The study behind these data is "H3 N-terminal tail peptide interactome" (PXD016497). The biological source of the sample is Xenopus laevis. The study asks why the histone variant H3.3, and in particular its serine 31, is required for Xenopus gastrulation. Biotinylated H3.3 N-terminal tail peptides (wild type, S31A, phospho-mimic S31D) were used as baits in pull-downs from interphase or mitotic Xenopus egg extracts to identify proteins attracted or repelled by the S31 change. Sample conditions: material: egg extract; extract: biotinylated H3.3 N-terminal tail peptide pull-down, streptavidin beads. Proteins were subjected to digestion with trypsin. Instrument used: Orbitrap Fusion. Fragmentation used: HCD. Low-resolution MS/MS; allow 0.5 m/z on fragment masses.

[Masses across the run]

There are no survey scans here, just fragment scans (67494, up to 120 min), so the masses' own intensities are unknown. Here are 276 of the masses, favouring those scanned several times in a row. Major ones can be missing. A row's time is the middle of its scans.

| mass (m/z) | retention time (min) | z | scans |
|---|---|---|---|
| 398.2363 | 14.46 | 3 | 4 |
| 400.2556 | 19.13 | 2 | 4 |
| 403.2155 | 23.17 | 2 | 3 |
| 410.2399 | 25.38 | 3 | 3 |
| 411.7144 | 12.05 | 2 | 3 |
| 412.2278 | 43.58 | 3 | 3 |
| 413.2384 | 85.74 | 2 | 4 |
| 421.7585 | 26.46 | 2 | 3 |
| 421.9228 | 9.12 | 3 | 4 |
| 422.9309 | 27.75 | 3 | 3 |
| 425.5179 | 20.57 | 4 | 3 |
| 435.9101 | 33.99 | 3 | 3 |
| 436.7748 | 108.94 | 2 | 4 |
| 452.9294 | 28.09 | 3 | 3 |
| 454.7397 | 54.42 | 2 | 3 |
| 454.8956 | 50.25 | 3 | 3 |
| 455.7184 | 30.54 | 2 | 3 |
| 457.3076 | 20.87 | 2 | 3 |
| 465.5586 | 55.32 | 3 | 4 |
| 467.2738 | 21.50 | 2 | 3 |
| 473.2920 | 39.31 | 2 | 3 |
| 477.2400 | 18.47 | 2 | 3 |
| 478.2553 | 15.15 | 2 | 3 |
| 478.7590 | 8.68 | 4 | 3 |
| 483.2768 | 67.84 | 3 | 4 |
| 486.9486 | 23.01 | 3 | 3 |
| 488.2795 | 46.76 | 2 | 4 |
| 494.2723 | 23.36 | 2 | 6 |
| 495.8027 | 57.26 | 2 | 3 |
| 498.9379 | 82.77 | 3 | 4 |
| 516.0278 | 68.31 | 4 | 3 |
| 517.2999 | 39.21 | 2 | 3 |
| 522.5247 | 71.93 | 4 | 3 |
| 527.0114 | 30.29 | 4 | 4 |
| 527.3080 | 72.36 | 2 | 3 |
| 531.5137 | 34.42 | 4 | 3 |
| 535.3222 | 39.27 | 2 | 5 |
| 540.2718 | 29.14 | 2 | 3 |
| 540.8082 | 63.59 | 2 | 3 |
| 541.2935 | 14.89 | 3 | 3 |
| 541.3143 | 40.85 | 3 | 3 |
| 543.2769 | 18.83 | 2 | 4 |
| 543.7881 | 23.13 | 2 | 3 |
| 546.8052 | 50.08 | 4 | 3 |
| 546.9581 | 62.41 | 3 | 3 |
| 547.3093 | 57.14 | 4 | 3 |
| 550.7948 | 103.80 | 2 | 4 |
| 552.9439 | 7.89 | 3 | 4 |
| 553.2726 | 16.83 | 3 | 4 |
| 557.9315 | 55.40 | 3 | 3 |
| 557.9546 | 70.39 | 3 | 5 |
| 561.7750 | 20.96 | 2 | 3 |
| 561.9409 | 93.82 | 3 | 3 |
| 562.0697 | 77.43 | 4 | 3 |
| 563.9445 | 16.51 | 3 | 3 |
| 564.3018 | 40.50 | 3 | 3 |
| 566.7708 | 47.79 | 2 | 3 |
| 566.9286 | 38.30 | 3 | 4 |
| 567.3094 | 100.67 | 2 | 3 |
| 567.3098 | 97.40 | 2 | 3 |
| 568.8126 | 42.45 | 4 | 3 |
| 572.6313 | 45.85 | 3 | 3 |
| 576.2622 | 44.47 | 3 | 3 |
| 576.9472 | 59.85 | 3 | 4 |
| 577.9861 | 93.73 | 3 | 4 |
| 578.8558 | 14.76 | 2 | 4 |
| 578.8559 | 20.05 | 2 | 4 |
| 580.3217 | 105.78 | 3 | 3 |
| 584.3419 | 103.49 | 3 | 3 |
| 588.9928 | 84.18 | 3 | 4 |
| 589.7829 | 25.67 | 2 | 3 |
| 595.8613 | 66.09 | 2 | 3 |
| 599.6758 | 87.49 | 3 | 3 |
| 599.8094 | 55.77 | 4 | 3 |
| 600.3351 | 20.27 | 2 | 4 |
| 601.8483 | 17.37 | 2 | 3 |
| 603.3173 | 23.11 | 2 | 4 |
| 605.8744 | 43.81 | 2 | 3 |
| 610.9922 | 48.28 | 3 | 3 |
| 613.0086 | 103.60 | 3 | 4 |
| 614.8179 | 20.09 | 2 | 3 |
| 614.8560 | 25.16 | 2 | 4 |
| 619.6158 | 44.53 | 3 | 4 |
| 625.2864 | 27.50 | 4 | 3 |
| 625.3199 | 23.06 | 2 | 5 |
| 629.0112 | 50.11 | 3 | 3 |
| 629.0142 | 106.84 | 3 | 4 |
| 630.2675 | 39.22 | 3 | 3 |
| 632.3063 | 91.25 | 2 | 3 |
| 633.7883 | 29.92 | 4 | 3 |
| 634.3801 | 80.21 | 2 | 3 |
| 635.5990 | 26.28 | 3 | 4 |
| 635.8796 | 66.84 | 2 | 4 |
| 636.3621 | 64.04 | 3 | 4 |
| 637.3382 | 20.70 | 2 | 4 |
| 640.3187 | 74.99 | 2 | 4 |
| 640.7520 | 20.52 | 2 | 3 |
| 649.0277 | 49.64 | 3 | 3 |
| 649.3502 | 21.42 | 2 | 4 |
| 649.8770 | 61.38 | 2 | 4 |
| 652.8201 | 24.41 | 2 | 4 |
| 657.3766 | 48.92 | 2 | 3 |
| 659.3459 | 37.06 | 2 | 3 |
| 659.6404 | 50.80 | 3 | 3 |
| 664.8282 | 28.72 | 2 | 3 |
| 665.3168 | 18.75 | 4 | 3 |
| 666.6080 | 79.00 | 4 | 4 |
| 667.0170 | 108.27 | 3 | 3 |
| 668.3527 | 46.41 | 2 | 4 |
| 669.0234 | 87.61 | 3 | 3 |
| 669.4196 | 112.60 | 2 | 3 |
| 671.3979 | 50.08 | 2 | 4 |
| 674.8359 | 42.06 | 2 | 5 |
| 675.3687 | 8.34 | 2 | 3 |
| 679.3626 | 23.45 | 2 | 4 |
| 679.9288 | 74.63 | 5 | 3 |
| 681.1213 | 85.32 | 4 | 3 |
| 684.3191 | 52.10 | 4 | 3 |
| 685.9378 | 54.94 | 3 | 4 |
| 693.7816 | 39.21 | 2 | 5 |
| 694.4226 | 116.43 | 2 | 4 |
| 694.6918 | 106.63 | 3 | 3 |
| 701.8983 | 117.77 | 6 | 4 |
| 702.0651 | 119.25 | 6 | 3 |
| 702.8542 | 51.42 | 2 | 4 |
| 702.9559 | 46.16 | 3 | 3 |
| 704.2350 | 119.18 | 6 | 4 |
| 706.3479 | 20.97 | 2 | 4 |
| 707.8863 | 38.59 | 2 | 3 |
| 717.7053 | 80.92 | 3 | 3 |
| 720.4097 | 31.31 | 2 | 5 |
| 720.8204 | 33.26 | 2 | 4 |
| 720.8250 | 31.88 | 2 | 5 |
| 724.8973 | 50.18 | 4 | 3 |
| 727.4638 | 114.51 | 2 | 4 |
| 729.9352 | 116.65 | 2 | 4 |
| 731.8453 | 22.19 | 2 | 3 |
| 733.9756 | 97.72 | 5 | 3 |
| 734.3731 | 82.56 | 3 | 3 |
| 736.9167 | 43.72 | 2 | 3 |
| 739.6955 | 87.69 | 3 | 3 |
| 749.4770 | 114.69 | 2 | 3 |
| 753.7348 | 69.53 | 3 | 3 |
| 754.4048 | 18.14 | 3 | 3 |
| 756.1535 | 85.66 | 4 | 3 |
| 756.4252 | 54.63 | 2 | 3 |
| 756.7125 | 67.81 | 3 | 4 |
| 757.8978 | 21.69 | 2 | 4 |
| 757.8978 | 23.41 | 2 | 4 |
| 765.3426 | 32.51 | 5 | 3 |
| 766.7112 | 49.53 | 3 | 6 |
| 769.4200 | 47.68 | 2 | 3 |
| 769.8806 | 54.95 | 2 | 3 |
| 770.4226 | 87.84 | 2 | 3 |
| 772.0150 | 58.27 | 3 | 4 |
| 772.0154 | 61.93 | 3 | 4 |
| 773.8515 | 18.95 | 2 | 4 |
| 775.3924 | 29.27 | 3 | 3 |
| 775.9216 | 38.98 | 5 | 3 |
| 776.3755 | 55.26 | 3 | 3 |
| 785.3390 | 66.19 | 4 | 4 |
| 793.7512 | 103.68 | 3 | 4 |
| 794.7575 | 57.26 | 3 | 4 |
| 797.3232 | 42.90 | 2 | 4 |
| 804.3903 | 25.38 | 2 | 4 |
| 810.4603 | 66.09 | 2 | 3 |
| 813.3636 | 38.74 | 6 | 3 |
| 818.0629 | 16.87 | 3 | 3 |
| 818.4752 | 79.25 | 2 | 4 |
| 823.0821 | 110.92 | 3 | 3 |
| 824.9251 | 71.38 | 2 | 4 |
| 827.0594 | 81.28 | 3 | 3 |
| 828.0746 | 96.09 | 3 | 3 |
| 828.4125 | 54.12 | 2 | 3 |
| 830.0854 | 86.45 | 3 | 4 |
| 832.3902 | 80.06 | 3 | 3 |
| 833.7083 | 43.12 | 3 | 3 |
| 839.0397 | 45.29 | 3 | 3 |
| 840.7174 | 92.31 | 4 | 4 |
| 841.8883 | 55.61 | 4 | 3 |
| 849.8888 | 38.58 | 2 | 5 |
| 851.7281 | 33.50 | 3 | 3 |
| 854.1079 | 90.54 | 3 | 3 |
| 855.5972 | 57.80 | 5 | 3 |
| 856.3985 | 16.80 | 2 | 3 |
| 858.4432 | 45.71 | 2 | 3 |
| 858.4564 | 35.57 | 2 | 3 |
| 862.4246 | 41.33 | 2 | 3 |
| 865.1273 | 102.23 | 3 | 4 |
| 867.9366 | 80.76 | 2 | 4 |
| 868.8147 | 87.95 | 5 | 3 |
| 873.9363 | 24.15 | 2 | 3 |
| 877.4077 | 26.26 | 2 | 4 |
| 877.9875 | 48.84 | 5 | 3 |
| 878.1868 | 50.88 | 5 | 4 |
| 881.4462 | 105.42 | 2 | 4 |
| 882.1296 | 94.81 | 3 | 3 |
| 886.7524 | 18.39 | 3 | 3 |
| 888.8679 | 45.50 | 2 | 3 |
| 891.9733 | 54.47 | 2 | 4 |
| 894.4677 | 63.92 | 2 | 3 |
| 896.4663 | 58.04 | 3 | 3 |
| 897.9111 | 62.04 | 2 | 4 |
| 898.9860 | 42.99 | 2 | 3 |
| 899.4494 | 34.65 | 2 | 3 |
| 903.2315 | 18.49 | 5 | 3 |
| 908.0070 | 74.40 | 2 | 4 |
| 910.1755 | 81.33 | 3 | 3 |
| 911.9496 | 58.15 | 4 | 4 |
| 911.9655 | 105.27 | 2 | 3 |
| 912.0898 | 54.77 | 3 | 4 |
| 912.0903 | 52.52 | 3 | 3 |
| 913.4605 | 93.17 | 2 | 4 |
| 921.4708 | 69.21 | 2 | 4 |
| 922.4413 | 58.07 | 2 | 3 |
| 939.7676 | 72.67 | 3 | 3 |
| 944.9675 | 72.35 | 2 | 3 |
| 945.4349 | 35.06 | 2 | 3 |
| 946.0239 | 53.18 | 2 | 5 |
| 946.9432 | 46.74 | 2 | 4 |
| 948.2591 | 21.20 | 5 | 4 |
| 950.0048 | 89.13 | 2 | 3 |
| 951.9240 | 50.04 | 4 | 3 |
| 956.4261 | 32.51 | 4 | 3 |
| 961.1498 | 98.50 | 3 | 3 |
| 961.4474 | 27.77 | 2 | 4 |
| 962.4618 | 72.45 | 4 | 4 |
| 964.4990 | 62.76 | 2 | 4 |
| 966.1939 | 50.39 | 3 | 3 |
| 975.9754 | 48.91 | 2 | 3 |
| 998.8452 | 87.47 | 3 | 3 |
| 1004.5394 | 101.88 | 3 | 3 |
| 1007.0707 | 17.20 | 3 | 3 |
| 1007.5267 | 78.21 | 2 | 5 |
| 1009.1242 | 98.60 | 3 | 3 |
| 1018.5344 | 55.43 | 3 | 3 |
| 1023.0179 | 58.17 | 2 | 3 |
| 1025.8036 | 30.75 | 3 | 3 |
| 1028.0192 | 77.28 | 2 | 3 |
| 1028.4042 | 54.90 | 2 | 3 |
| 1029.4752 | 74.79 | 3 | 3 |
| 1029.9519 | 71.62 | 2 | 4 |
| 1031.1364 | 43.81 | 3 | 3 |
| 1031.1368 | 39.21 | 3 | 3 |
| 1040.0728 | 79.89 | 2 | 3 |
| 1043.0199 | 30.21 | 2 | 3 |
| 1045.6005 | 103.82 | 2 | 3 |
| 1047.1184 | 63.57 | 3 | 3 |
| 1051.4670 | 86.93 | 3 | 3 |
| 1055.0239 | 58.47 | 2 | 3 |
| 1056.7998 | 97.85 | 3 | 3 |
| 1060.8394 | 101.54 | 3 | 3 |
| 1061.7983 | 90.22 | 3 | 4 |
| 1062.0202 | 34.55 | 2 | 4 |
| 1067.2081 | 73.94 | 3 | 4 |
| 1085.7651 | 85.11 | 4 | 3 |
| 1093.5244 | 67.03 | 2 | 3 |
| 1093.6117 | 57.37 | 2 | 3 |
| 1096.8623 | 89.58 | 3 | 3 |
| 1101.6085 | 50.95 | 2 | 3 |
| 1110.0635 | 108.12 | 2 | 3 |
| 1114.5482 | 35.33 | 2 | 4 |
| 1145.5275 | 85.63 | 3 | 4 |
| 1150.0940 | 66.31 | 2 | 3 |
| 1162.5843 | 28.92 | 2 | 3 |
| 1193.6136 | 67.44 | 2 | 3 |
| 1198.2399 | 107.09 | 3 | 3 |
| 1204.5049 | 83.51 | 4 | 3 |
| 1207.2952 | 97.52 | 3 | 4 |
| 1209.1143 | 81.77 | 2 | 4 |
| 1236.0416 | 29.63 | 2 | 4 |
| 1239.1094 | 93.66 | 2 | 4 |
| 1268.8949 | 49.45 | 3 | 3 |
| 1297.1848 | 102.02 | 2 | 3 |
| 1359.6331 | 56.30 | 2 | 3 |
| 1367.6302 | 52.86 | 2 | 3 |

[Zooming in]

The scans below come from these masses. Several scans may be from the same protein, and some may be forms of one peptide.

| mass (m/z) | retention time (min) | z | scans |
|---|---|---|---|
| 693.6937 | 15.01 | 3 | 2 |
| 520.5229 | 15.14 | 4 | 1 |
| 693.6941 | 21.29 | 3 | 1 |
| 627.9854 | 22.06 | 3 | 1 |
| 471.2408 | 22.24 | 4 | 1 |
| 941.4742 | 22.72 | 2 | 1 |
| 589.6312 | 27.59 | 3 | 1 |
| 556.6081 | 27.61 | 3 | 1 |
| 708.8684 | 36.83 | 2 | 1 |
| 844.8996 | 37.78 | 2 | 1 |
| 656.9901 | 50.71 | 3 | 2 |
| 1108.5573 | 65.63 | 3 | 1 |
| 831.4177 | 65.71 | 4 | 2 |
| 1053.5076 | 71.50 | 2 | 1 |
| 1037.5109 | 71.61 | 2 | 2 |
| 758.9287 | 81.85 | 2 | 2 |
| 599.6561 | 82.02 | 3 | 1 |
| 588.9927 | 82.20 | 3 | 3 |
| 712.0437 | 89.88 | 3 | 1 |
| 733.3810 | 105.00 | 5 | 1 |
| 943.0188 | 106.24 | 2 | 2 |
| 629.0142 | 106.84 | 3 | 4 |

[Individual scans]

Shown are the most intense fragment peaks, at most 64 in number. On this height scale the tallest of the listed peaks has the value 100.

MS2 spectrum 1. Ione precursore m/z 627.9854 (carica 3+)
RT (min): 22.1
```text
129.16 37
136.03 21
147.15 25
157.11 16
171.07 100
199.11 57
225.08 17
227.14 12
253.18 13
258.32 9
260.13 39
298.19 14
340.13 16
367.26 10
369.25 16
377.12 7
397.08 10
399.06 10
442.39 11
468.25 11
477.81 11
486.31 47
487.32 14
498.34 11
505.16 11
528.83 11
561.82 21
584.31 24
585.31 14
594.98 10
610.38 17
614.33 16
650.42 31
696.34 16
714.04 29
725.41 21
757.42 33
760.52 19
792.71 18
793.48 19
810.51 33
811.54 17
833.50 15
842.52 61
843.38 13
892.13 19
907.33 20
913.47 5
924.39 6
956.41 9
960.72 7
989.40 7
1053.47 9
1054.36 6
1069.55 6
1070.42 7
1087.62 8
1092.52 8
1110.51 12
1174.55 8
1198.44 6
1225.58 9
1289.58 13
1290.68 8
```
Interpretation: VVVASHDSYM[+15.9949]YKPELK (very strong)
Protein: TRPM8 channel-associated factor homolog (LOC108711268, A0A1L8GZZ1)
Explained peaks:
129.16 → y1-H2O
136.03 → imm Y
147.15 → y1
171.07 → a2
199.11 → b2
260.13 → y2
298.19 → b3
369.25 → b4
468.25 → y4-H2O
486.31 → y4
487.32 → y4 iso1
594.98 → y15^3
614.33 → y5
714.04 → y11^2
757.42 → y12^2
760.52 → y6-NH3
833.50 → y14-H2O^2
842.52 → y14^2
892.13 → y15^2
924.39 → y7
1069.55 → y8-H2O
1087.62 → y8
1174.55 → y9
1289.58 → y10
1290.68 → y10 iso1

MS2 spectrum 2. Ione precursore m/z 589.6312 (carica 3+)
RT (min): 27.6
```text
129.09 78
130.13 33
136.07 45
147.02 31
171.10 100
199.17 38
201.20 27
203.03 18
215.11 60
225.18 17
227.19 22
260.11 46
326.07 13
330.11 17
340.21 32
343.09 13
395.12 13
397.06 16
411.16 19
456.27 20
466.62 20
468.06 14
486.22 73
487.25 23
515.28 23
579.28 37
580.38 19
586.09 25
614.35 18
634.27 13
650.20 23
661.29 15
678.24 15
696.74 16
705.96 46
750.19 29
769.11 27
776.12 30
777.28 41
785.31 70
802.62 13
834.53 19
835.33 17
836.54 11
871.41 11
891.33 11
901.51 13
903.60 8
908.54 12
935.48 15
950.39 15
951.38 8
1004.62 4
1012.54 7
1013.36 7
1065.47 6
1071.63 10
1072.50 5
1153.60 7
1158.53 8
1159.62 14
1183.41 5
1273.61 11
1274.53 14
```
Relative to scan 1, this peptide measures about 115.06 Da lighter. Recurring here: scan 1's b2, y1, y2, y4 and y5. Shifted by that mass, divided by the ion's charge: that scan's y14^2 to 785.31 (y13^2 here), y15^2 to 834.53 (y14^2 here).
Interpretation: VVASHDSYMYKPELK (very strong)
Protein: TRPM8 channel-associated factor homolog (LOC108711268, A0A1L8GZZ1)
Explained peaks:
129.09 → y1-H2O
136.07 → imm Y
147.02 → y1
171.10 → a2
199.17 → b2
260.11 → y2
486.22 → y4
487.25 → y4 iso1
614.35 → y5
678.24 → b7-H2O
696.74 → y11-H2O^2
705.96 → y11^2
777.28 → y6
785.31 → y13^2
834.53 → y14^2
908.54 → y7
1153.60 → b10
1158.53 → y9
1273.61 → y10

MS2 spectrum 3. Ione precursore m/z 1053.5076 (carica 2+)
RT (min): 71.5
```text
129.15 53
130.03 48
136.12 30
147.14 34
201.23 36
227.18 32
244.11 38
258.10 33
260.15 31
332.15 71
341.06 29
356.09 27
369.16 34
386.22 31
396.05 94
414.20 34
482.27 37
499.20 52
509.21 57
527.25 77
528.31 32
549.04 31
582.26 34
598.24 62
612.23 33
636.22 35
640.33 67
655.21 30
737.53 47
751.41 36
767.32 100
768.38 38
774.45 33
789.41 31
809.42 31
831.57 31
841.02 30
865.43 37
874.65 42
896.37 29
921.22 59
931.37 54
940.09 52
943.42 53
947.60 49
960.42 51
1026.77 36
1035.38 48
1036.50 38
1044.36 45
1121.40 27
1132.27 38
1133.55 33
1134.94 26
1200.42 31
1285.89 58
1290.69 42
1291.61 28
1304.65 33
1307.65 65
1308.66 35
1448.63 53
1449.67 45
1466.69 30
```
Interpretation: EGGGLLIGAQAW[+31.9898]HWSYSNK (strong)
Protein: TRPM8 channel-associated factor homolog (LOC108711268, A0A1L8GZZ1)
Explained peaks:
129.15 → y1-H2O
136.12 → imm Y
147.14 → y1
244.11 → b3
414.20 → b5
509.21 → b6-H2O
527.25 → b6
528.31 → b6 iso1
598.24 → y5
640.33 → b7
896.37 → b10
921.22 → y7
960.42 → y17^2
1044.36 → p-H2O^2
1121.40 → y8-H2O
1466.69 → y12

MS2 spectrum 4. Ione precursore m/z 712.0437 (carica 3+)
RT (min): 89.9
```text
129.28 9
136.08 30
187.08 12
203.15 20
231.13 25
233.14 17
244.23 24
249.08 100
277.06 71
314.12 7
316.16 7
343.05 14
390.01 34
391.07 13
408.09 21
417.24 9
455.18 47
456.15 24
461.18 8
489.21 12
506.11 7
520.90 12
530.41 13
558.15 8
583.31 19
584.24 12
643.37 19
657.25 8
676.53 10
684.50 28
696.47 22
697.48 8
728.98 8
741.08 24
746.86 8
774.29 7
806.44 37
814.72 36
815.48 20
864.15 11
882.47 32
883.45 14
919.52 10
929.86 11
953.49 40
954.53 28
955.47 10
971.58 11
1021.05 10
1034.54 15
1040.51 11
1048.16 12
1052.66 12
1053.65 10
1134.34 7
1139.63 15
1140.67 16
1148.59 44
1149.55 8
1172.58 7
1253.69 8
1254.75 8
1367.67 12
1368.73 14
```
Interpretation: EFMVFLNNSVAWLKPNPK (very strong)
Protein: TRPM8 channel-associated factor homolog (LOC108711268, A0A1L8GZZ1)
Explained peaks:
244.23 → y2
249.08 → a2
277.06 → b2
390.01 → b3-H2O
391.07 → b3-H2O iso1
408.09 → b3
455.18 → y4
489.21 → b4-H2O
583.31 → y5
684.50 → y12^2
696.47 → y6
697.48 → y6 iso1
741.08 → y13^2
814.72 → y14^2
864.15 → y15^2
882.47 → y7
883.45 → y7 iso1
929.86 → y16^2
953.49 → y8
954.53 → y8 iso1
1052.66 → y9
1053.65 → y9 iso1
1139.63 → y10
1253.69 → y11
1254.75 → y11 iso1
1367.67 → y12

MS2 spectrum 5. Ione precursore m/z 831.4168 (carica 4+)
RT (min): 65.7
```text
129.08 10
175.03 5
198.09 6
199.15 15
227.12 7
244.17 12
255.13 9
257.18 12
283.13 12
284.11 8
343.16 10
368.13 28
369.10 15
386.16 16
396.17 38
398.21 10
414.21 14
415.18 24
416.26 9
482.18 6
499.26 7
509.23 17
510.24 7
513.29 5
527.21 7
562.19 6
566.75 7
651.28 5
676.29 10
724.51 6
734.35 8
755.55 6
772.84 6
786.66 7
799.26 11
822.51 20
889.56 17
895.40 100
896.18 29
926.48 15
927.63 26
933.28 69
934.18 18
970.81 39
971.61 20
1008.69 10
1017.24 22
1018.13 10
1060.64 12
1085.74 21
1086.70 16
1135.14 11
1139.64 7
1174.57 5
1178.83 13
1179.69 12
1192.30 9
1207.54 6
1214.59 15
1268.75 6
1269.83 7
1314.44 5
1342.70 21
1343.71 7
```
Against scan 3, this peptide measures about 1216.64 Da heavier. Shared peaks include that scan's b3, b5 and b6.
Interpretation: EGGGLLIGAQAWHWSYSNKQNVLHNFPGNK (very strong)
Protein: TRPM8 channel-associated factor homolog (LOC108711268, A0A1L8GZZ1)
Explained peaks:
129.08 → y1-H2O
244.17 → b3
283.13 → b4-H2O
386.16 → a5
396.17 → b5-H2O
398.21 → y4-NH3
414.21 → b5
415.18 → y4
416.26 → y4 iso1
499.26 → a6
509.23 → b6-H2O
510.24 → b6-H2O iso1
513.29 → y9^2
527.21 → b6
562.19 → y5
676.29 → y6
755.55 → y13^2
895.40 → y23^3
926.48 → y8
933.28 → y24^3
970.81 → y25^3
1017.24 → y17^2
1085.74 → y18^2
1139.64 → y10
1178.83 → y19^2

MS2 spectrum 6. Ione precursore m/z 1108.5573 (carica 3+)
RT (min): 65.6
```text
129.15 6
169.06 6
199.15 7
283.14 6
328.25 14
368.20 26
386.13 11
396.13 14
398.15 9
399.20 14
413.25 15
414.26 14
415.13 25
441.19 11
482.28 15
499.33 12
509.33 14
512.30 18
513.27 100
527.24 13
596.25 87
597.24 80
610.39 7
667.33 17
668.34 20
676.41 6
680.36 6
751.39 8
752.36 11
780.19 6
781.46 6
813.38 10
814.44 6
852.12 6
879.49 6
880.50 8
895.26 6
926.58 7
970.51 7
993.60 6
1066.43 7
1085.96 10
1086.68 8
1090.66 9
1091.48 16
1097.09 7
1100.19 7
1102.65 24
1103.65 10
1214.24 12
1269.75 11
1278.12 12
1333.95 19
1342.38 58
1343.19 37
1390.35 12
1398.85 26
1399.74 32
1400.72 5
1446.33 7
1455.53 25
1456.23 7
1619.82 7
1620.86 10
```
Interpretation: EGGGLLIGAQAWHWSYSNKQNVLHNFPGNK isolated at M+1 (strong)
Protein: TRPM8 channel-associated factor homolog (LOC108711268, A0A1L8GZZ1)
Explained peaks:
129.15 → y1-H2O
169.06 → b2-H2O
283.14 → b4-H2O
386.13 → a5
396.13 → b5-H2O
398.15 → y4-NH3
415.13 → y4
499.33 → a6
509.33 → b6-H2O
513.27 → y9^2
527.24 → b6
676.41 → y6
813.38 → y7
814.44 → y7 iso1
879.49 → b10-NH3
880.50 → y15^2
895.26 → y23^3
926.58 → y8
1085.96 → y18^2
1214.24 → y20^2
1278.12 → y21^2
1342.38 → y23^2
1398.85 → y24^2
1455.53 → y25^2

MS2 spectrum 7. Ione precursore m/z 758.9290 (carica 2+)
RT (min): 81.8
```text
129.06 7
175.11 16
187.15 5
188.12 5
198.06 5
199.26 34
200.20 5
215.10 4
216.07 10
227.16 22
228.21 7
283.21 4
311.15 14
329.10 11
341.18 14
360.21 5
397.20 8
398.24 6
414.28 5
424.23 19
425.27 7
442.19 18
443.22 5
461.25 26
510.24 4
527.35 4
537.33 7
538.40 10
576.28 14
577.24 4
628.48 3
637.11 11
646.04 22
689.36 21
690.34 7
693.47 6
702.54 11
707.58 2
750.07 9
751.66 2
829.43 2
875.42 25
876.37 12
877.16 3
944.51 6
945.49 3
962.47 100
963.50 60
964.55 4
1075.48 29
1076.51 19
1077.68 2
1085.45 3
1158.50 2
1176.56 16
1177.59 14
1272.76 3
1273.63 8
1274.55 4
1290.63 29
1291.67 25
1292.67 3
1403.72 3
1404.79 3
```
Interpretation: ILNTISWLDTGKR (very strong)
Protein: TRPM8 channel-associated factor homolog (LOC108711268, A0A1L8GZZ1)
Explained peaks:
175.11 → y1
199.26 → a2
227.16 → b2
341.18 → b3
360.21 → y3
414.28 → a4
424.23 → b4-H2O
442.19 → b4
461.25 → y4
527.35 → a5
537.33 → b5-H2O
538.40 → y9^2 or b5-NH3
576.28 → y5
577.24 → y5 iso1
646.04 → y11^2
689.36 → y6
690.34 → y6 iso1
702.54 → y12^2
750.07 → p-H2O^2
875.42 → y7
876.37 → y7 iso1
944.51 → y8-H2O
962.47 → y8
963.50 → y8 iso1
1075.48 → y9
1076.51 → y9 iso1
1158.50 → y10-H2O
1176.56 → y10
1177.59 → y10 iso1
1272.76 → y11-H2O
1273.63 → y11-NH3
1274.55 → y11-NH3 iso1
1290.63 → y11
1291.67 → y11 iso1
1403.72 → y12
1404.79 → y12 iso1

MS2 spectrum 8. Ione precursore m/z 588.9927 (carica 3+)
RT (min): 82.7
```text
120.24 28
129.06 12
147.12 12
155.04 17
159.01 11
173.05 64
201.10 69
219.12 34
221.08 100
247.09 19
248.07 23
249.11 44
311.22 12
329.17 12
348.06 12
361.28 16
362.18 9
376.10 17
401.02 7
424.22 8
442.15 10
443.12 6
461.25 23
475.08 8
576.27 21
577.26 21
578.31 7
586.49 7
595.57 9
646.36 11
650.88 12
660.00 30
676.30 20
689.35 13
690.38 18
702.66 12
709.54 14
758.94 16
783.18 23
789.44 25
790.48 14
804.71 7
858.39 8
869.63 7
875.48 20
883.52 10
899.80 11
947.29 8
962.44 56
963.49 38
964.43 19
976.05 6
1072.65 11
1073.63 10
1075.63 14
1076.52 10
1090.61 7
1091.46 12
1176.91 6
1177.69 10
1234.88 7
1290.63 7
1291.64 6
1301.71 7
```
Compared with scan 7, this peptide measures about 248.11 Da heavier. Shared peaks include scan 7's y4, y5, y6, y7, y8, y9, y11 and y12^2. Moved by the same mass: that scan's b4 to 690.38 (b6 here).
Interpretation: TFILNTISWLDTGKR (very strong)
Protein: TRPM8 channel-associated factor homolog (LOC108711268, A0A1L8GZZ1)
Explained peaks:
159.01 → imm W
221.08 → a2
249.11 → b2
461.25 → y4
576.27 → y5
586.49 → b10-H2O^2
595.57 → b10^2
689.35 → y6
690.38 → b6
702.66 → y12^2
758.94 → y13^2
858.39 → y7-NH3
875.48 → y7
962.44 → y8
963.49 → y8 iso1
1075.63 → y9
1290.63 → y11
1291.64 → y11 iso1

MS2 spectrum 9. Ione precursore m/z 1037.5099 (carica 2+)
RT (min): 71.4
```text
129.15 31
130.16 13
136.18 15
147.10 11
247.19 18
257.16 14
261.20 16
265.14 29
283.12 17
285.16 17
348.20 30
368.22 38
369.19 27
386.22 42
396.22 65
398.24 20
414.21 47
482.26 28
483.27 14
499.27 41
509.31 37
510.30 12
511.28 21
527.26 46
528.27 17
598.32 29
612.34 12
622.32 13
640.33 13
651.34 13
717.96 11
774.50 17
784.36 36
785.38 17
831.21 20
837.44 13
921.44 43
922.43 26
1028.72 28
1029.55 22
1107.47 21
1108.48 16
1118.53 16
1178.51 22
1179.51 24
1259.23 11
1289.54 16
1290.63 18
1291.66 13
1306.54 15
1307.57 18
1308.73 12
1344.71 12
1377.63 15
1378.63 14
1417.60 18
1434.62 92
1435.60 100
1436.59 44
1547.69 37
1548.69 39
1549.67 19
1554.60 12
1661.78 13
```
Relative to scan 3, the neutral mass is about 32.00 Da lighter. Shared peaks include that scan's b5, b6, b7, y1, y5 and y7. Shifted by that mass: scan 3's y12 to 1434.62.
Interpretation: EGGGLLIGAQAWHWSYSNK (very strong)
Protein: TRPM8 channel-associated factor homolog (LOC108711268, A0A1L8GZZ1)
Explained peaks:
129.15 → y1-H2O
136.18 → imm Y
147.10 → y1
261.20 → y2
283.12 → b4-H2O
348.20 → y3
386.22 → a5
396.22 → b5-H2O
414.21 → b5
499.27 → a6
509.31 → b6-H2O
510.30 → b6-H2O iso1
511.28 → y4
527.26 → b6
528.27 → b6 iso1
598.32 → y5
612.34 → a7
622.32 → b7-H2O
640.33 → b7
717.96 → y12^2
774.50 → y13^2
784.36 → y6
785.38 → y6 iso1
831.21 → y14^2
921.44 → y7
922.43 → y7 iso1
1028.72 → p-H2O^2
1107.47 → y8
1108.48 → y8 iso1
1178.51 → y9
1289.54 → y10-NH3
1290.63 → b13
1291.66 → b13 iso1
1306.54 → y10
1377.63 → y11
1378.63 → y11 iso1
1417.60 → y12-NH3
1434.62 → y12
1435.60 → y12 iso1
1547.69 → y13
1548.69 → y13 iso1

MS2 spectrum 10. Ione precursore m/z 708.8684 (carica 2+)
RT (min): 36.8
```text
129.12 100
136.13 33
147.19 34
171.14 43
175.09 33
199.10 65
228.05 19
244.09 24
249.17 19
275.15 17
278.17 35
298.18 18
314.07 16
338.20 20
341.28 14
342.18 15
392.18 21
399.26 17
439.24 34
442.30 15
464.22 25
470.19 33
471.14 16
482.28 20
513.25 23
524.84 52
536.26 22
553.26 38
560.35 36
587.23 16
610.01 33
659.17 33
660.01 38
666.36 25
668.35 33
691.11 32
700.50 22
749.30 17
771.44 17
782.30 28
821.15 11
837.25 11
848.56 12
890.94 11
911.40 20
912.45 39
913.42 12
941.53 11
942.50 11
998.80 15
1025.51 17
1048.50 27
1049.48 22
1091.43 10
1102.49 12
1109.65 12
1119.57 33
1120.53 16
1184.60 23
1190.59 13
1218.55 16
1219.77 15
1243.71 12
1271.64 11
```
Interpretation: VVVAHENYLNMK (very strong)
Protein: TRPM8 channel-associated factor homolog (LOC108711268, A0A1L8GZZ1)
Explained peaks:
129.12 → y1-H2O
136.13 → imm Y
147.19 → y1
171.14 → a2
199.10 → b2
278.17 → y2
298.18 → b3
341.28 → a4
392.18 → y3
513.25 → b9^2
524.84 → y8^2
560.35 → y9^2
610.01 → y10^2
668.35 → y5
749.30 → b7
782.30 → y6
911.40 → y7
912.45 → b8
913.42 → b8 iso1
1025.51 → b9
1048.50 → y8
1049.48 → y8 iso1
1102.49 → y9-NH3
1119.57 → y9
1120.53 → y9 iso1
1218.55 → y10

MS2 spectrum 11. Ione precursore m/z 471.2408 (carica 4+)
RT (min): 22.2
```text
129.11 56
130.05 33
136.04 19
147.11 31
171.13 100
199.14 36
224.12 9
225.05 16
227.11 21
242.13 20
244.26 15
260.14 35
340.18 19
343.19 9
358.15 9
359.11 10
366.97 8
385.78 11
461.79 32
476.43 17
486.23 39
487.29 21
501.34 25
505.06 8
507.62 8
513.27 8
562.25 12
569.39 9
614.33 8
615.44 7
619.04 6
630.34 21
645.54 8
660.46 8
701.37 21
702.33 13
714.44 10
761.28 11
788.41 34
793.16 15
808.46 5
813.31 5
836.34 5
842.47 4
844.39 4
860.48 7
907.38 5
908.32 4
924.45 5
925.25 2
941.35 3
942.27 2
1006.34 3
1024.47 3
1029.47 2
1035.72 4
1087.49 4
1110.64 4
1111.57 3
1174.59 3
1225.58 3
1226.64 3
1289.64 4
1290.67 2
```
Same neutral mass as scan 1, at another charge and at about the same time. Shared peaks include scan 1's y1, y2, y4, y5, y7, y9, y10 and y14^2.
Interpretation: VVVASHDSYM[+15.9949]YKPELK (very strong)
Protein: TRPM8 channel-associated factor homolog (LOC108711268, A0A1L8GZZ1)
Explained peaks:
129.11 → y1-H2O
136.04 → imm Y
147.11 → y1
171.13 → a2
199.14 → b2
242.13 → y2-H2O
260.14 → y2
476.43 → y11^3
486.23 → y4
562.25 → y14^3
614.33 → y5
645.54 → y10^2
793.16 → y13^2
842.47 → y14^2
907.38 → y7-NH3
924.45 → y7
925.25 → y7 iso1
1174.59 → y9
1289.64 → y10
1290.67 → y10 iso1

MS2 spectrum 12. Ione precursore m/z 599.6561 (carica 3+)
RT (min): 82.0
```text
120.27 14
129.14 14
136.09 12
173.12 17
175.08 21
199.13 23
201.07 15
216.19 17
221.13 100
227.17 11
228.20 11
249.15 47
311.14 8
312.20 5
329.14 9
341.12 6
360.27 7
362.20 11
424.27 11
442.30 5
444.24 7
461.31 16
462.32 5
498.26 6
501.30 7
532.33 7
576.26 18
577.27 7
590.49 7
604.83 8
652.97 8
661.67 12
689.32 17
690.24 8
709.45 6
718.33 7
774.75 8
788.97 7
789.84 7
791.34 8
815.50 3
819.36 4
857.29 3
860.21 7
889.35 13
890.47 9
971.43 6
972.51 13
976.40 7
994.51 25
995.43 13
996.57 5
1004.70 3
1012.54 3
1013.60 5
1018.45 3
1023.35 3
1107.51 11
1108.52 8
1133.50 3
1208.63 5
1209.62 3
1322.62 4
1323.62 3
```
Compared with scan 8, the neutral mass is about 31.99 Da heavier. Shared peaks include that scan's b2, y4, y5 and y6. Moved by the same mass, divided by the ion's charge: that scan's y8 to 994.51, y9 to 1107.51, y11 to 1322.62, y12^2 to 718.33.
Interpretation: TFILNTISW[+31.9898]LDTGKR (strong)
Protein: TRPM8 channel-associated factor homolog (LOC108711268, A0A1L8GZZ1)
Explained peaks:
175.08 → y1
221.13 → a2
249.15 → b2
360.27 → y3
362.20 → b3
444.24 → y4-NH3
461.31 → y4
462.32 → y4 iso1
576.26 → y5
577.27 → y5 iso1
604.83 → y10^2
652.97 → y11-H2O^2
661.67 → y11^2
689.32 → y6
690.24 → y6 iso1
709.45 → y12-H2O^2
718.33 → y12^2
994.51 → y8
995.43 → y8 iso1
1107.51 → y9
1208.63 → y10
1209.62 → y10 iso1
1322.62 → y11
1323.62 → y11 iso1

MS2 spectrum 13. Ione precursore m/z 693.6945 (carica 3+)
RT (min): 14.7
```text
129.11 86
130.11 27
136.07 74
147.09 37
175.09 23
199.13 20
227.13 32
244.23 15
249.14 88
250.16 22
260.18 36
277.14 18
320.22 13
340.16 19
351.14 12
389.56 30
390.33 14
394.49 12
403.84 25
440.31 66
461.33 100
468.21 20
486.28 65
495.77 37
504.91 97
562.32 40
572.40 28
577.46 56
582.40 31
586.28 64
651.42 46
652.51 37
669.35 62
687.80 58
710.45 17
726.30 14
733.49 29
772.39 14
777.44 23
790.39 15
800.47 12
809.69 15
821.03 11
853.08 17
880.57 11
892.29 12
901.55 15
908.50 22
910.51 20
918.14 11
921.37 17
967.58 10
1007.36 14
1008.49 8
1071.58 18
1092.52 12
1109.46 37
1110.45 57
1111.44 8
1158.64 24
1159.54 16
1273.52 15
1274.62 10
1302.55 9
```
Compared with scan 2, the neutral mass is about 312.19 Da heavier. Recurring here: scan 2's y1, y2, y4, y6, y7, y9 and y10.
Interpretation: GRVVVASHDSYMYKPELK (very strong)
Protein: TRPM8 channel-associated factor homolog (LOC108711268, A0A1L8GZZ1)
Explained peaks:
129.11 → y1-H2O
136.07 → imm Y
147.09 → y1
260.18 → y2
403.84 → b8^2
461.33 → b9^2
468.21 → y4-H2O
486.28 → y4
495.77 → b10-H2O^2
504.91 → b10^2
577.46 → b11-H2O^2
582.40 → b6
586.28 → b11^2
651.42 → b7-H2O
669.35 → b7
687.80 → p-H2O^3
733.49 → b13^2
777.44 → y6
901.55 → b16-H2O^2
908.50 → y7
910.51 → b16^2
921.37 → b9
1071.58 → y8
1158.64 → y9
1159.54 → y9 iso1
1273.52 → y10
1274.62 → y10 iso1
1302.55 → b12

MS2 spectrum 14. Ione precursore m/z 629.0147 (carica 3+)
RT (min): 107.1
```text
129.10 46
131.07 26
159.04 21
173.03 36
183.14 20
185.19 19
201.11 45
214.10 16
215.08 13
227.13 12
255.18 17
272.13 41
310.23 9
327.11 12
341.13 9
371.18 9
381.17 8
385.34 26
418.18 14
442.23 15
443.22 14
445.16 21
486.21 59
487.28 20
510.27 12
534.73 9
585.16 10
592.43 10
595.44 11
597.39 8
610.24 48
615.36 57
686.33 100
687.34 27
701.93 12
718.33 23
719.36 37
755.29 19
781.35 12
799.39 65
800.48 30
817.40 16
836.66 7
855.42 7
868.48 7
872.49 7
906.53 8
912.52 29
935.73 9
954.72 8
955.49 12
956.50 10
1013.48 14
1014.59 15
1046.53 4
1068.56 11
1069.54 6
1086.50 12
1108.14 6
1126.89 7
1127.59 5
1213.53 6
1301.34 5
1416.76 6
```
Interpretation: AEIGVDSSLTLLAETLPR (very strong)
Protein: TRPM8 channel-associated factor homolog (LOC108711268, A0A1L8GZZ1)
Explained peaks:
173.03 → a2
183.14 → b2-H2O
201.11 → b2
255.18 → y2-NH3
272.13 → y2
371.18 → b4
385.34 → y3
442.23 → a5
486.21 → y4
534.73 → b11-H2O^2
585.16 → b6
597.39 → y5-H2O
615.36 → y5
686.33 → y6
687.34 → y6 iso1
781.35 → y7-H2O
799.39 → y7
800.48 → y7 iso1
872.49 → b9
912.52 → y8
955.49 → b10-H2O
956.50 → b10-H2O iso1
1013.48 → y9
1068.56 → b11-H2O
1069.54 → b11-H2O iso1
1086.50 → b11
1126.89 → y10
1213.53 → y11

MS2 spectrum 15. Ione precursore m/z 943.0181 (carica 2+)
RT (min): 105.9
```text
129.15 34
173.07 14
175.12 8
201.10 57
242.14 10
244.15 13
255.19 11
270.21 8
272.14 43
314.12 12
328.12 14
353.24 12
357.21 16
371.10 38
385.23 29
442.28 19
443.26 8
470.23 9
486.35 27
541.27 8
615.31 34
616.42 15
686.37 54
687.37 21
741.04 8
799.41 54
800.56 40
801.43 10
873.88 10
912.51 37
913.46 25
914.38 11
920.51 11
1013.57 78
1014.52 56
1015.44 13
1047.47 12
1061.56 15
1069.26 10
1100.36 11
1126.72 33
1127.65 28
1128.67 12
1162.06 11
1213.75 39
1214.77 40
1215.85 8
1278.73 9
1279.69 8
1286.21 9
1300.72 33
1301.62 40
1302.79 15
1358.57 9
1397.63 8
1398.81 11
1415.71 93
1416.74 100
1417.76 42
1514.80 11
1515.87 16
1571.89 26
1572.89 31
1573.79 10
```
The same neutral mass as scan 14, at another charge. The peaks in common include scan 14's y4, y5, y6, y7, y8, y9, y10 and y11.
Interpretation: AEIGVDSSLTLLAETLPR (very strong)
Protein: TRPM8 channel-associated factor homolog (LOC108711268, A0A1L8GZZ1)
Explained peaks:
173.07 → a2
175.12 → y1
201.10 → b2
255.19 → y2-NH3
272.14 → y2
314.12 → b3
353.24 → b4-H2O
371.10 → b4
385.23 → y3
442.28 → a5
470.23 → b5
486.35 → y4
615.31 → y5
616.42 → y5 iso1
686.37 → y6
687.37 → y6 iso1
799.41 → y7
912.51 → y8
913.46 → y8 iso1
1013.57 → y9
1014.52 → y9 iso1
1126.72 → y10
1127.65 → y10 iso1
1213.75 → y11
1300.72 → y12
1397.63 → y13-H2O
1398.81 → y13-NH3
1415.71 → y13
1416.74 → y13 iso1
1514.80 → y14
1571.89 → y15
1572.89 → y15 iso1

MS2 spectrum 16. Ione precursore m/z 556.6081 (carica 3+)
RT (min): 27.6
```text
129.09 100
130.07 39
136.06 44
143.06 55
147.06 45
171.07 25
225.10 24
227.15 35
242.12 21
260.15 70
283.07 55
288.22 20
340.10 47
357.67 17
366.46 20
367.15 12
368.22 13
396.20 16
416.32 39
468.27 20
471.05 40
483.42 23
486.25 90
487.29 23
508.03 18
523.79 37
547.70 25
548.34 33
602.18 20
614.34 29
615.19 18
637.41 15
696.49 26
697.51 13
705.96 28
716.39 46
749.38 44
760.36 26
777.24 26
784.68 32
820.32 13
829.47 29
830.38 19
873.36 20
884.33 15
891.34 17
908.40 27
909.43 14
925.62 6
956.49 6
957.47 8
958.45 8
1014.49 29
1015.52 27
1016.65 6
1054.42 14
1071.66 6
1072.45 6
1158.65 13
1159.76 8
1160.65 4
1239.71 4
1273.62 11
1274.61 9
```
Against scan 2, this peptide measures about 99.07 Da lighter. Recurring here: scan 2's y1, y2, y4, y5, y7, y9, y10 and y11^2. Moved by the same mass, divided by the ion's charge: that scan's b10 to 1054.42 (b9 here), y14^2 to 784.68 (y13^2 here).
Interpretation: VASHDSYMYKPELK (very strong)
Protein: TRPM8 channel-associated factor homolog (LOC108711268, A0A1L8GZZ1)
Explained peaks:
129.09 → y1-H2O
136.06 → imm Y
143.06 → a2
147.06 → y1
171.07 → b2
242.12 → y2-H2O
260.15 → y2
367.15 → a4
468.27 → y4-H2O
471.05 → y11^3
486.25 → y4
487.29 → y4 iso1
508.03 → b13^3
523.79 → y13^3
614.34 → y5
637.41 → y10^2
705.96 → y11^2
749.38 → y12^2
760.36 → b7 or y6-NH3
784.68 → y13^2
873.36 → b8-H2O
891.34 → b8
908.40 → y7
909.43 → y7 iso1
1054.42 → b9
1071.66 → y8
1158.65 → y9
1159.76 → y9 iso1
1273.62 → y10
1274.61 → y10 iso1

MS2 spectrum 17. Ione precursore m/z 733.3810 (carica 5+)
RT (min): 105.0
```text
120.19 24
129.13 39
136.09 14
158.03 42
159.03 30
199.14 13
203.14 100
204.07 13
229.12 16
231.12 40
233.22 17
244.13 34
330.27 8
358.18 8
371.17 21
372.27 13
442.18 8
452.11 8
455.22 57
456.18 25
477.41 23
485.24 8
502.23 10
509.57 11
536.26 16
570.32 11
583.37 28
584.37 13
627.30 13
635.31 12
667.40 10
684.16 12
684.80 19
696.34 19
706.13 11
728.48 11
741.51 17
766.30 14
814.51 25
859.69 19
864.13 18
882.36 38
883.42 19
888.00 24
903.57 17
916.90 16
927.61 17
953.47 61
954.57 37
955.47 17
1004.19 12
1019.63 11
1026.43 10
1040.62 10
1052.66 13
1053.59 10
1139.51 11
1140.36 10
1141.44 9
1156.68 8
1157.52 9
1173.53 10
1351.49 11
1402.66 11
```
Against scan 4, this peptide measures about 1528.76 Da heavier. Recurring here: that scan's y4, y5, y6, y7, y8, y9, y14^2 and y15^2.
Interpretation: MVVVAHENYLNMKEFMVFLNNSVAWLKPNPK (very strong)
Protein: TRPM8 channel-associated factor homolog (LOC108711268, A0A1L8GZZ1)
Explained peaks:
129.13 → y1-H2O
136.09 → imm Y
159.03 → imm W
203.14 → a2
231.12 → b2
244.13 → y2
330.27 → b3
358.18 → y3
455.22 → y4
477.41 → y8^2
583.37 → y5
584.37 → y5 iso1
696.34 → y6
728.48 → b18^3
766.30 → b7 or b19^3
814.51 → y14^2
864.13 → y15^2
882.36 → y7
883.42 → y7 iso1
903.57 → b15^2
953.47 → y8
954.57 → y8 iso1
1026.43 → b9-NH3
1052.66 → y9
1053.59 → y9 iso1
1156.68 → b10

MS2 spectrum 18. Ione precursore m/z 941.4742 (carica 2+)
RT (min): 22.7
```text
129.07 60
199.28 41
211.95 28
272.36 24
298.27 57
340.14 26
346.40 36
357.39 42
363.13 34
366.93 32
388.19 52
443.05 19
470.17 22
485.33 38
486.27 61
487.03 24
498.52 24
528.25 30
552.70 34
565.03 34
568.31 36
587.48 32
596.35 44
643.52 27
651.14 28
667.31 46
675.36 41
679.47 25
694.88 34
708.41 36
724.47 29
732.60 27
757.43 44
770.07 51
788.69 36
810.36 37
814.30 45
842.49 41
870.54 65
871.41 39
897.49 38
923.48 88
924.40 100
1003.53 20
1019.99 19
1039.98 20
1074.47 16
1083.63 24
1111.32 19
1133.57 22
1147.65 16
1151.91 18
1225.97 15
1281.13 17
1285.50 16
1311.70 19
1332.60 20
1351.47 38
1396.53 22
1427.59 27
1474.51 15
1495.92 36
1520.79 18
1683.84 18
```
Same neutral mass as scan 11, in a different charge state and at about the same time. Recurring here: that scan's b2, y4, y7 and y14^2.
Interpretation: VVVASHDSYM[+15.9949]YKPELK (strong)
Protein: TRPM8 channel-associated factor homolog (LOC108711268, A0A1L8GZZ1)
Explained peaks:
129.07 → y1-H2O
199.28 → b2
298.27 → b3
486.27 → y4
708.41 → b7
757.43 → y12^2
842.49 → y14^2
924.40 → y7
1396.53 → b12
1683.84 → y14

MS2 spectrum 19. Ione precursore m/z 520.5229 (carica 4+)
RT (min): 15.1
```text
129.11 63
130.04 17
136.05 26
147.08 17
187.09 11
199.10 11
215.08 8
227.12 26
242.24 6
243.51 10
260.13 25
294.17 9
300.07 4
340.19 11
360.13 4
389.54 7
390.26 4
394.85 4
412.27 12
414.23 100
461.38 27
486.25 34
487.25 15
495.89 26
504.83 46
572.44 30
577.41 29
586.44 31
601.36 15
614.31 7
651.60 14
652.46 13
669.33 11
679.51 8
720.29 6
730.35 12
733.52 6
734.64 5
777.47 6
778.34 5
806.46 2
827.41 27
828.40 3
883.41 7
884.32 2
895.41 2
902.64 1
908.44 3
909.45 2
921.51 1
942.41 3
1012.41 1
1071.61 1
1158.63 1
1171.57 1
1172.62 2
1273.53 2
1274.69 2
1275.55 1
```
Same neutral mass as scan 13, in a different charge state and at about the same time. Shared peaks include that scan's y1, y2, y4, y6, y7, y8, y9 and y10.
Interpretation: GRVVVASHDSYMYKPELK (very strong)
Protein: TRPM8 channel-associated factor homolog (LOC108711268, A0A1L8GZZ1)
Explained peaks:
129.11 → y1-H2O
136.05 → imm Y
147.08 → y1
242.24 → y2-H2O
243.51 → y4^2
260.13 → y2
412.27 → b4
461.38 → b9^2
486.25 → y4
487.25 → y4 iso1
495.89 → b10-H2O^2
504.83 → b10^2
577.41 → b11-H2O^2
586.44 → b11^2
614.31 → y5
651.60 → b12^2
669.33 → b7
733.52 → b13^2
777.47 → y6
806.46 → b8
908.44 → y7
921.51 → b9
1071.61 → y8
1158.63 → y9
1171.57 → b11
1273.53 → y10

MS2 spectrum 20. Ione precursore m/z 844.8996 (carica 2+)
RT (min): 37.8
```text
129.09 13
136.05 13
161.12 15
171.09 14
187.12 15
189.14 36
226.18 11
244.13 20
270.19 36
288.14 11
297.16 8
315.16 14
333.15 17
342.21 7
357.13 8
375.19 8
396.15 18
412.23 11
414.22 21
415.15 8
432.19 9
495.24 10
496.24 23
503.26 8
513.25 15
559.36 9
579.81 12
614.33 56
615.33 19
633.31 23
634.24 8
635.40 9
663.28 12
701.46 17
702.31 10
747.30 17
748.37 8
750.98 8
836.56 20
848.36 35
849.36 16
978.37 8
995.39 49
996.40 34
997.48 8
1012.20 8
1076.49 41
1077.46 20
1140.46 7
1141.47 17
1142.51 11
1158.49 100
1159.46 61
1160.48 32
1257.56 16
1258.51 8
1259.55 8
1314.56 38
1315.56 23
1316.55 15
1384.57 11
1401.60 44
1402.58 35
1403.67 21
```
Interpretation: TSVSGVYFTNHYGEK (very strong)
Protein: TRPM8 channel-associated factor homolog (LOC108711268, A0A1L8GZZ1)
Explained peaks:
129.09 → y1-H2O
136.05 → imm Y
161.12 → a2
171.09 → b2-H2O
189.14 → b2
270.19 → b3-H2O
288.14 → b3
315.16 → y3-H2O
333.15 → y3
357.13 → b4-H2O
375.19 → b4
414.22 → b5-H2O
432.19 → b5
496.24 → y4
503.26 → a6
513.25 → b6-H2O
579.81 → y9^2
633.31 → y5
634.24 → y5 iso1
701.46 → y12^2
747.30 → y6
748.37 → y6 iso1
750.98 → y13^2
848.36 → y7
849.36 → y7 iso1
978.37 → y8-NH3
995.39 → y8
996.40 → y8 iso1
1140.46 → y9-H2O
1141.47 → y9-NH3
1142.51 → y9-NH3 iso1
1158.49 → y9
1159.46 → y9 iso1
1257.56 → y10
1258.51 → y10 iso1
1314.56 → y11
1315.56 → y11 iso1
1384.57 → y12-NH3
1401.60 → y12
1402.58 → y12 iso1

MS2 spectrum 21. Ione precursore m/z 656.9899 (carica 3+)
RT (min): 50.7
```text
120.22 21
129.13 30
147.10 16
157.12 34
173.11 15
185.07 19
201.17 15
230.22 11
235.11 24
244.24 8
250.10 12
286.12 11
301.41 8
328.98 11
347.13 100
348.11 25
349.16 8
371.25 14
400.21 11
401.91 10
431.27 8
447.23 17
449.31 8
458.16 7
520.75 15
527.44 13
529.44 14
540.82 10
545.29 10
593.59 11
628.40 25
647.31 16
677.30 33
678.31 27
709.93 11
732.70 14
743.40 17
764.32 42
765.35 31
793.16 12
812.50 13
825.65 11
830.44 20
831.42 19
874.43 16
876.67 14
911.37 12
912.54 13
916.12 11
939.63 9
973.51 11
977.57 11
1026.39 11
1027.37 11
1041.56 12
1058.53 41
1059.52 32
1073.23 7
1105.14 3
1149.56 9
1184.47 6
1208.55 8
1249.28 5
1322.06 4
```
Interpretation: ALTKDVDSLDFSGSSVPCK (very strong)
Protein: TRPM8 channel-associated factor homolog (LOC108711268, A0A1L8GZZ1)
Explained peaks:
120.22 → imm F
129.13 → y1-H2O
147.10 → y1
157.12 → a2
185.07 → b2
250.10 → y2
286.12 → b3
347.13 → y3
447.23 → y9-H2O^2
520.75 → b10-H2O^2
628.40 → b6
647.31 → b12^2
677.30 → y7
709.93 → b14-H2O^2
743.40 → b7
764.32 → y8
830.44 → b8
911.37 → y9
1026.39 → y10
1058.53 → b10
1059.52 → b10 iso1
1208.55 → y12-H2O

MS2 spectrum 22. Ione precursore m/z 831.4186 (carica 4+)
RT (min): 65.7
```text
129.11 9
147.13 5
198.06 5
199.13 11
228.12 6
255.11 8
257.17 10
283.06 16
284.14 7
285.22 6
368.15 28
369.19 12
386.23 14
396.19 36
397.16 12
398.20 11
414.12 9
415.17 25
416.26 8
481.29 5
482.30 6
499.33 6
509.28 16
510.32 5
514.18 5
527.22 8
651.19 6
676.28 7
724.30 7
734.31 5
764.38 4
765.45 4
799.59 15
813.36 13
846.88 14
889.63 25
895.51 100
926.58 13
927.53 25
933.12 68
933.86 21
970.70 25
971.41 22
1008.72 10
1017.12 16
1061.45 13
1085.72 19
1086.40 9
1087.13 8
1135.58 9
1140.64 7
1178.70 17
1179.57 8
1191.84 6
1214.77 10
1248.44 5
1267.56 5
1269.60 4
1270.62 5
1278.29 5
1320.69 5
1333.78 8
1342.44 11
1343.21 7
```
The same precursor as scan 5 and at about the same time. Recurring here: scan 5's y6, y8, y17^2, y18^2, y19^2, y23^3, y24^3 and y25^3.
Interpretation: EGGGLLIGAQAWHWSYSNKQNVLHNFPGNK (strong)
Protein: TRPM8 channel-associated factor homolog (LOC108711268, A0A1L8GZZ1)
Explained peaks:
129.11 → y1-H2O
147.13 → y1
283.06 → b4-H2O
386.23 → a5
396.19 → b5-H2O
397.16 → b5-H2O iso1
414.12 → b5
415.17 → y4
416.26 → y4 iso1
499.33 → a6
509.28 → b6-H2O
510.32 → b6-H2O iso1
527.22 → b6
676.28 → y6
724.30 → y18^3
813.36 → y7
895.51 → y23^3
926.58 → y8
933.12 → y24^3
970.70 → y25^3
1017.12 → y17^2
1085.72 → y18^2
1135.58 → b12-H2O
1140.64 → b21-H2O^2
1178.70 → y19^2
1267.56 → y11
1278.29 → y21^2
1342.44 → y23^2

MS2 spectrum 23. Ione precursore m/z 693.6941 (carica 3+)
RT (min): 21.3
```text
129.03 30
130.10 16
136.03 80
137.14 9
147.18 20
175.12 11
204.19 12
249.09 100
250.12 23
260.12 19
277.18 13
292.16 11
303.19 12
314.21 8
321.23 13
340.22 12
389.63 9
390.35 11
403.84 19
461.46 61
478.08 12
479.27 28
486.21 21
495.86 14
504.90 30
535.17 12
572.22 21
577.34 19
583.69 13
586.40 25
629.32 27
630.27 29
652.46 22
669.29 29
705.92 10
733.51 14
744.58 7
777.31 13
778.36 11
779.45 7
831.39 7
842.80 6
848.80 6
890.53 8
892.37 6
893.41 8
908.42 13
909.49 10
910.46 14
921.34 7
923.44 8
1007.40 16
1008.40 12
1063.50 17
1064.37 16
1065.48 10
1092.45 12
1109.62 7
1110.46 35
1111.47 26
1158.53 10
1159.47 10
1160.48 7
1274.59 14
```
The same precursor as scan 13, but 7 min later. The peaks in common include that scan's b13^2, b16^2, y1, y2, y4, y6, y7 and y9.
Interpretation: GRVVVASHDSYMYKPELK (very strong)
Protein: TRPM8 channel-associated factor homolog (LOC108711268, A0A1L8GZZ1)
Explained peaks:
129.03 → y1-H2O
136.03 → imm Y
147.18 → y1
260.12 → y2
403.84 → b8^2
461.46 → b9^2
486.21 → y4
495.86 → b10-H2O^2
504.90 → b10^2
577.34 → b11-H2O^2
586.40 → b11^2
669.29 → b7
705.92 → y11^2
733.51 → b13^2
777.31 → y6
890.53 → y7-H2O
908.42 → y7
910.46 → b16^2
921.34 → b9
1158.53 → y9

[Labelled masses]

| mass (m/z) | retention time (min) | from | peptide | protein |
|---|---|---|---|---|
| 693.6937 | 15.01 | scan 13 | GRVVVASHDSYMYKPELK | TRPM8 channel-associated factor homolog (A0A1L8GZZ1) |
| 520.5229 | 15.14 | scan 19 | GRVVVASHDSYMYKPELK | TRPM8 channel-associated factor homolog (A0A1L8GZZ1) |
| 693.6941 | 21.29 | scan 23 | GRVVVASHDSYMYKPELK | TRPM8 channel-associated factor homolog (A0A1L8GZZ1) |
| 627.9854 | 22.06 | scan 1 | VVVASHDSYM[+15.9949]YKPELK | TRPM8 channel-associated factor homolog (A0A1L8GZZ1) |
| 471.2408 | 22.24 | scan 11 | VVVASHDSYM[+15.9949]YKPELK | TRPM8 channel-associated factor homolog (A0A1L8GZZ1) |
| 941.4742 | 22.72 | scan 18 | VVVASHDSYM[+15.9949]YKPELK | TRPM8 channel-associated factor homolog (A0A1L8GZZ1) |
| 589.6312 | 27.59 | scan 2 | VVASHDSYMYKPELK | TRPM8 channel-associated factor homolog (A0A1L8GZZ1) |
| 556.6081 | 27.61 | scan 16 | VASHDSYMYKPELK | TRPM8 channel-associated factor homolog (A0A1L8GZZ1) |
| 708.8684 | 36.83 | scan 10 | VVVAHENYLNMK | TRPM8 channel-associated factor homolog (A0A1L8GZZ1) |
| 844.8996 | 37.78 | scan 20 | TSVSGVYFTNHYGEK | TRPM8 channel-associated factor homolog (A0A1L8GZZ1) |
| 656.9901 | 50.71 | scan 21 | ALTKDVDSLDFSGSSVPCK | TRPM8 channel-associated factor homolog (A0A1L8GZZ1) |
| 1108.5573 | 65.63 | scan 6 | EGGGLLIGAQAWHWSYSNKQNVLHNFPGNK isolated at M+1 | TRPM8 channel-associated factor homolog (A0A1L8GZZ1) |
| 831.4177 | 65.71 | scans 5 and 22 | EGGGLLIGAQAWHWSYSNKQNVLHNFPGNK | TRPM8 channel-associated factor homolog (A0A1L8GZZ1) |
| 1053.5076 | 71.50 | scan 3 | EGGGLLIGAQAW[+31.9898]HWSYSNK | TRPM8 channel-associated factor homolog (A0A1L8GZZ1) |
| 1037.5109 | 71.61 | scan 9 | EGGGLLIGAQAWHWSYSNK | TRPM8 channel-associated factor homolog (A0A1L8GZZ1) |
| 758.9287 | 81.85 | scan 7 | ILNTISWLDTGKR | TRPM8 channel-associated factor homolog (A0A1L8GZZ1) |
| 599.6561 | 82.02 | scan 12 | TFILNTISW[+31.9898]LDTGKR | TRPM8 channel-associated factor homolog (A0A1L8GZZ1) |
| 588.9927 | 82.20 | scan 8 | TFILNTISWLDTGKR | TRPM8 channel-associated factor homolog (A0A1L8GZZ1) |
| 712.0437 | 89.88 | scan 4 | EFMVFLNNSVAWLKPNPK | TRPM8 channel-associated factor homolog (A0A1L8GZZ1) |
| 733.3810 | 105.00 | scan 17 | MVVVAHENYLNMKEFMVFLNNSVAWLKPNPK | TRPM8 channel-associated factor homolog (A0A1L8GZZ1) |
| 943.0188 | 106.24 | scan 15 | AEIGVDSSLTLLAETLPR | TRPM8 channel-associated factor homolog (A0A1L8GZZ1) |
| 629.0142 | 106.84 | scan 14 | AEIGVDSSLTLLAETLPR | TRPM8 channel-associated factor homolog (A0A1L8GZZ1) |

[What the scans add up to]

- Scans 1, 2, 3, 4, 5, 6, 7, 8, 9, 10, 11, 12, 13, 14, 15, 16, 17, 18, 19, 20, 21, 22 and 23: 14 peptides of TRPM8 channel-associated factor homolog (LOC108711268, A0A1L8GZZ1). These scans cover residues 9-27, 58-106, 143-172, 174-188 and 261-293 of its 904 residues.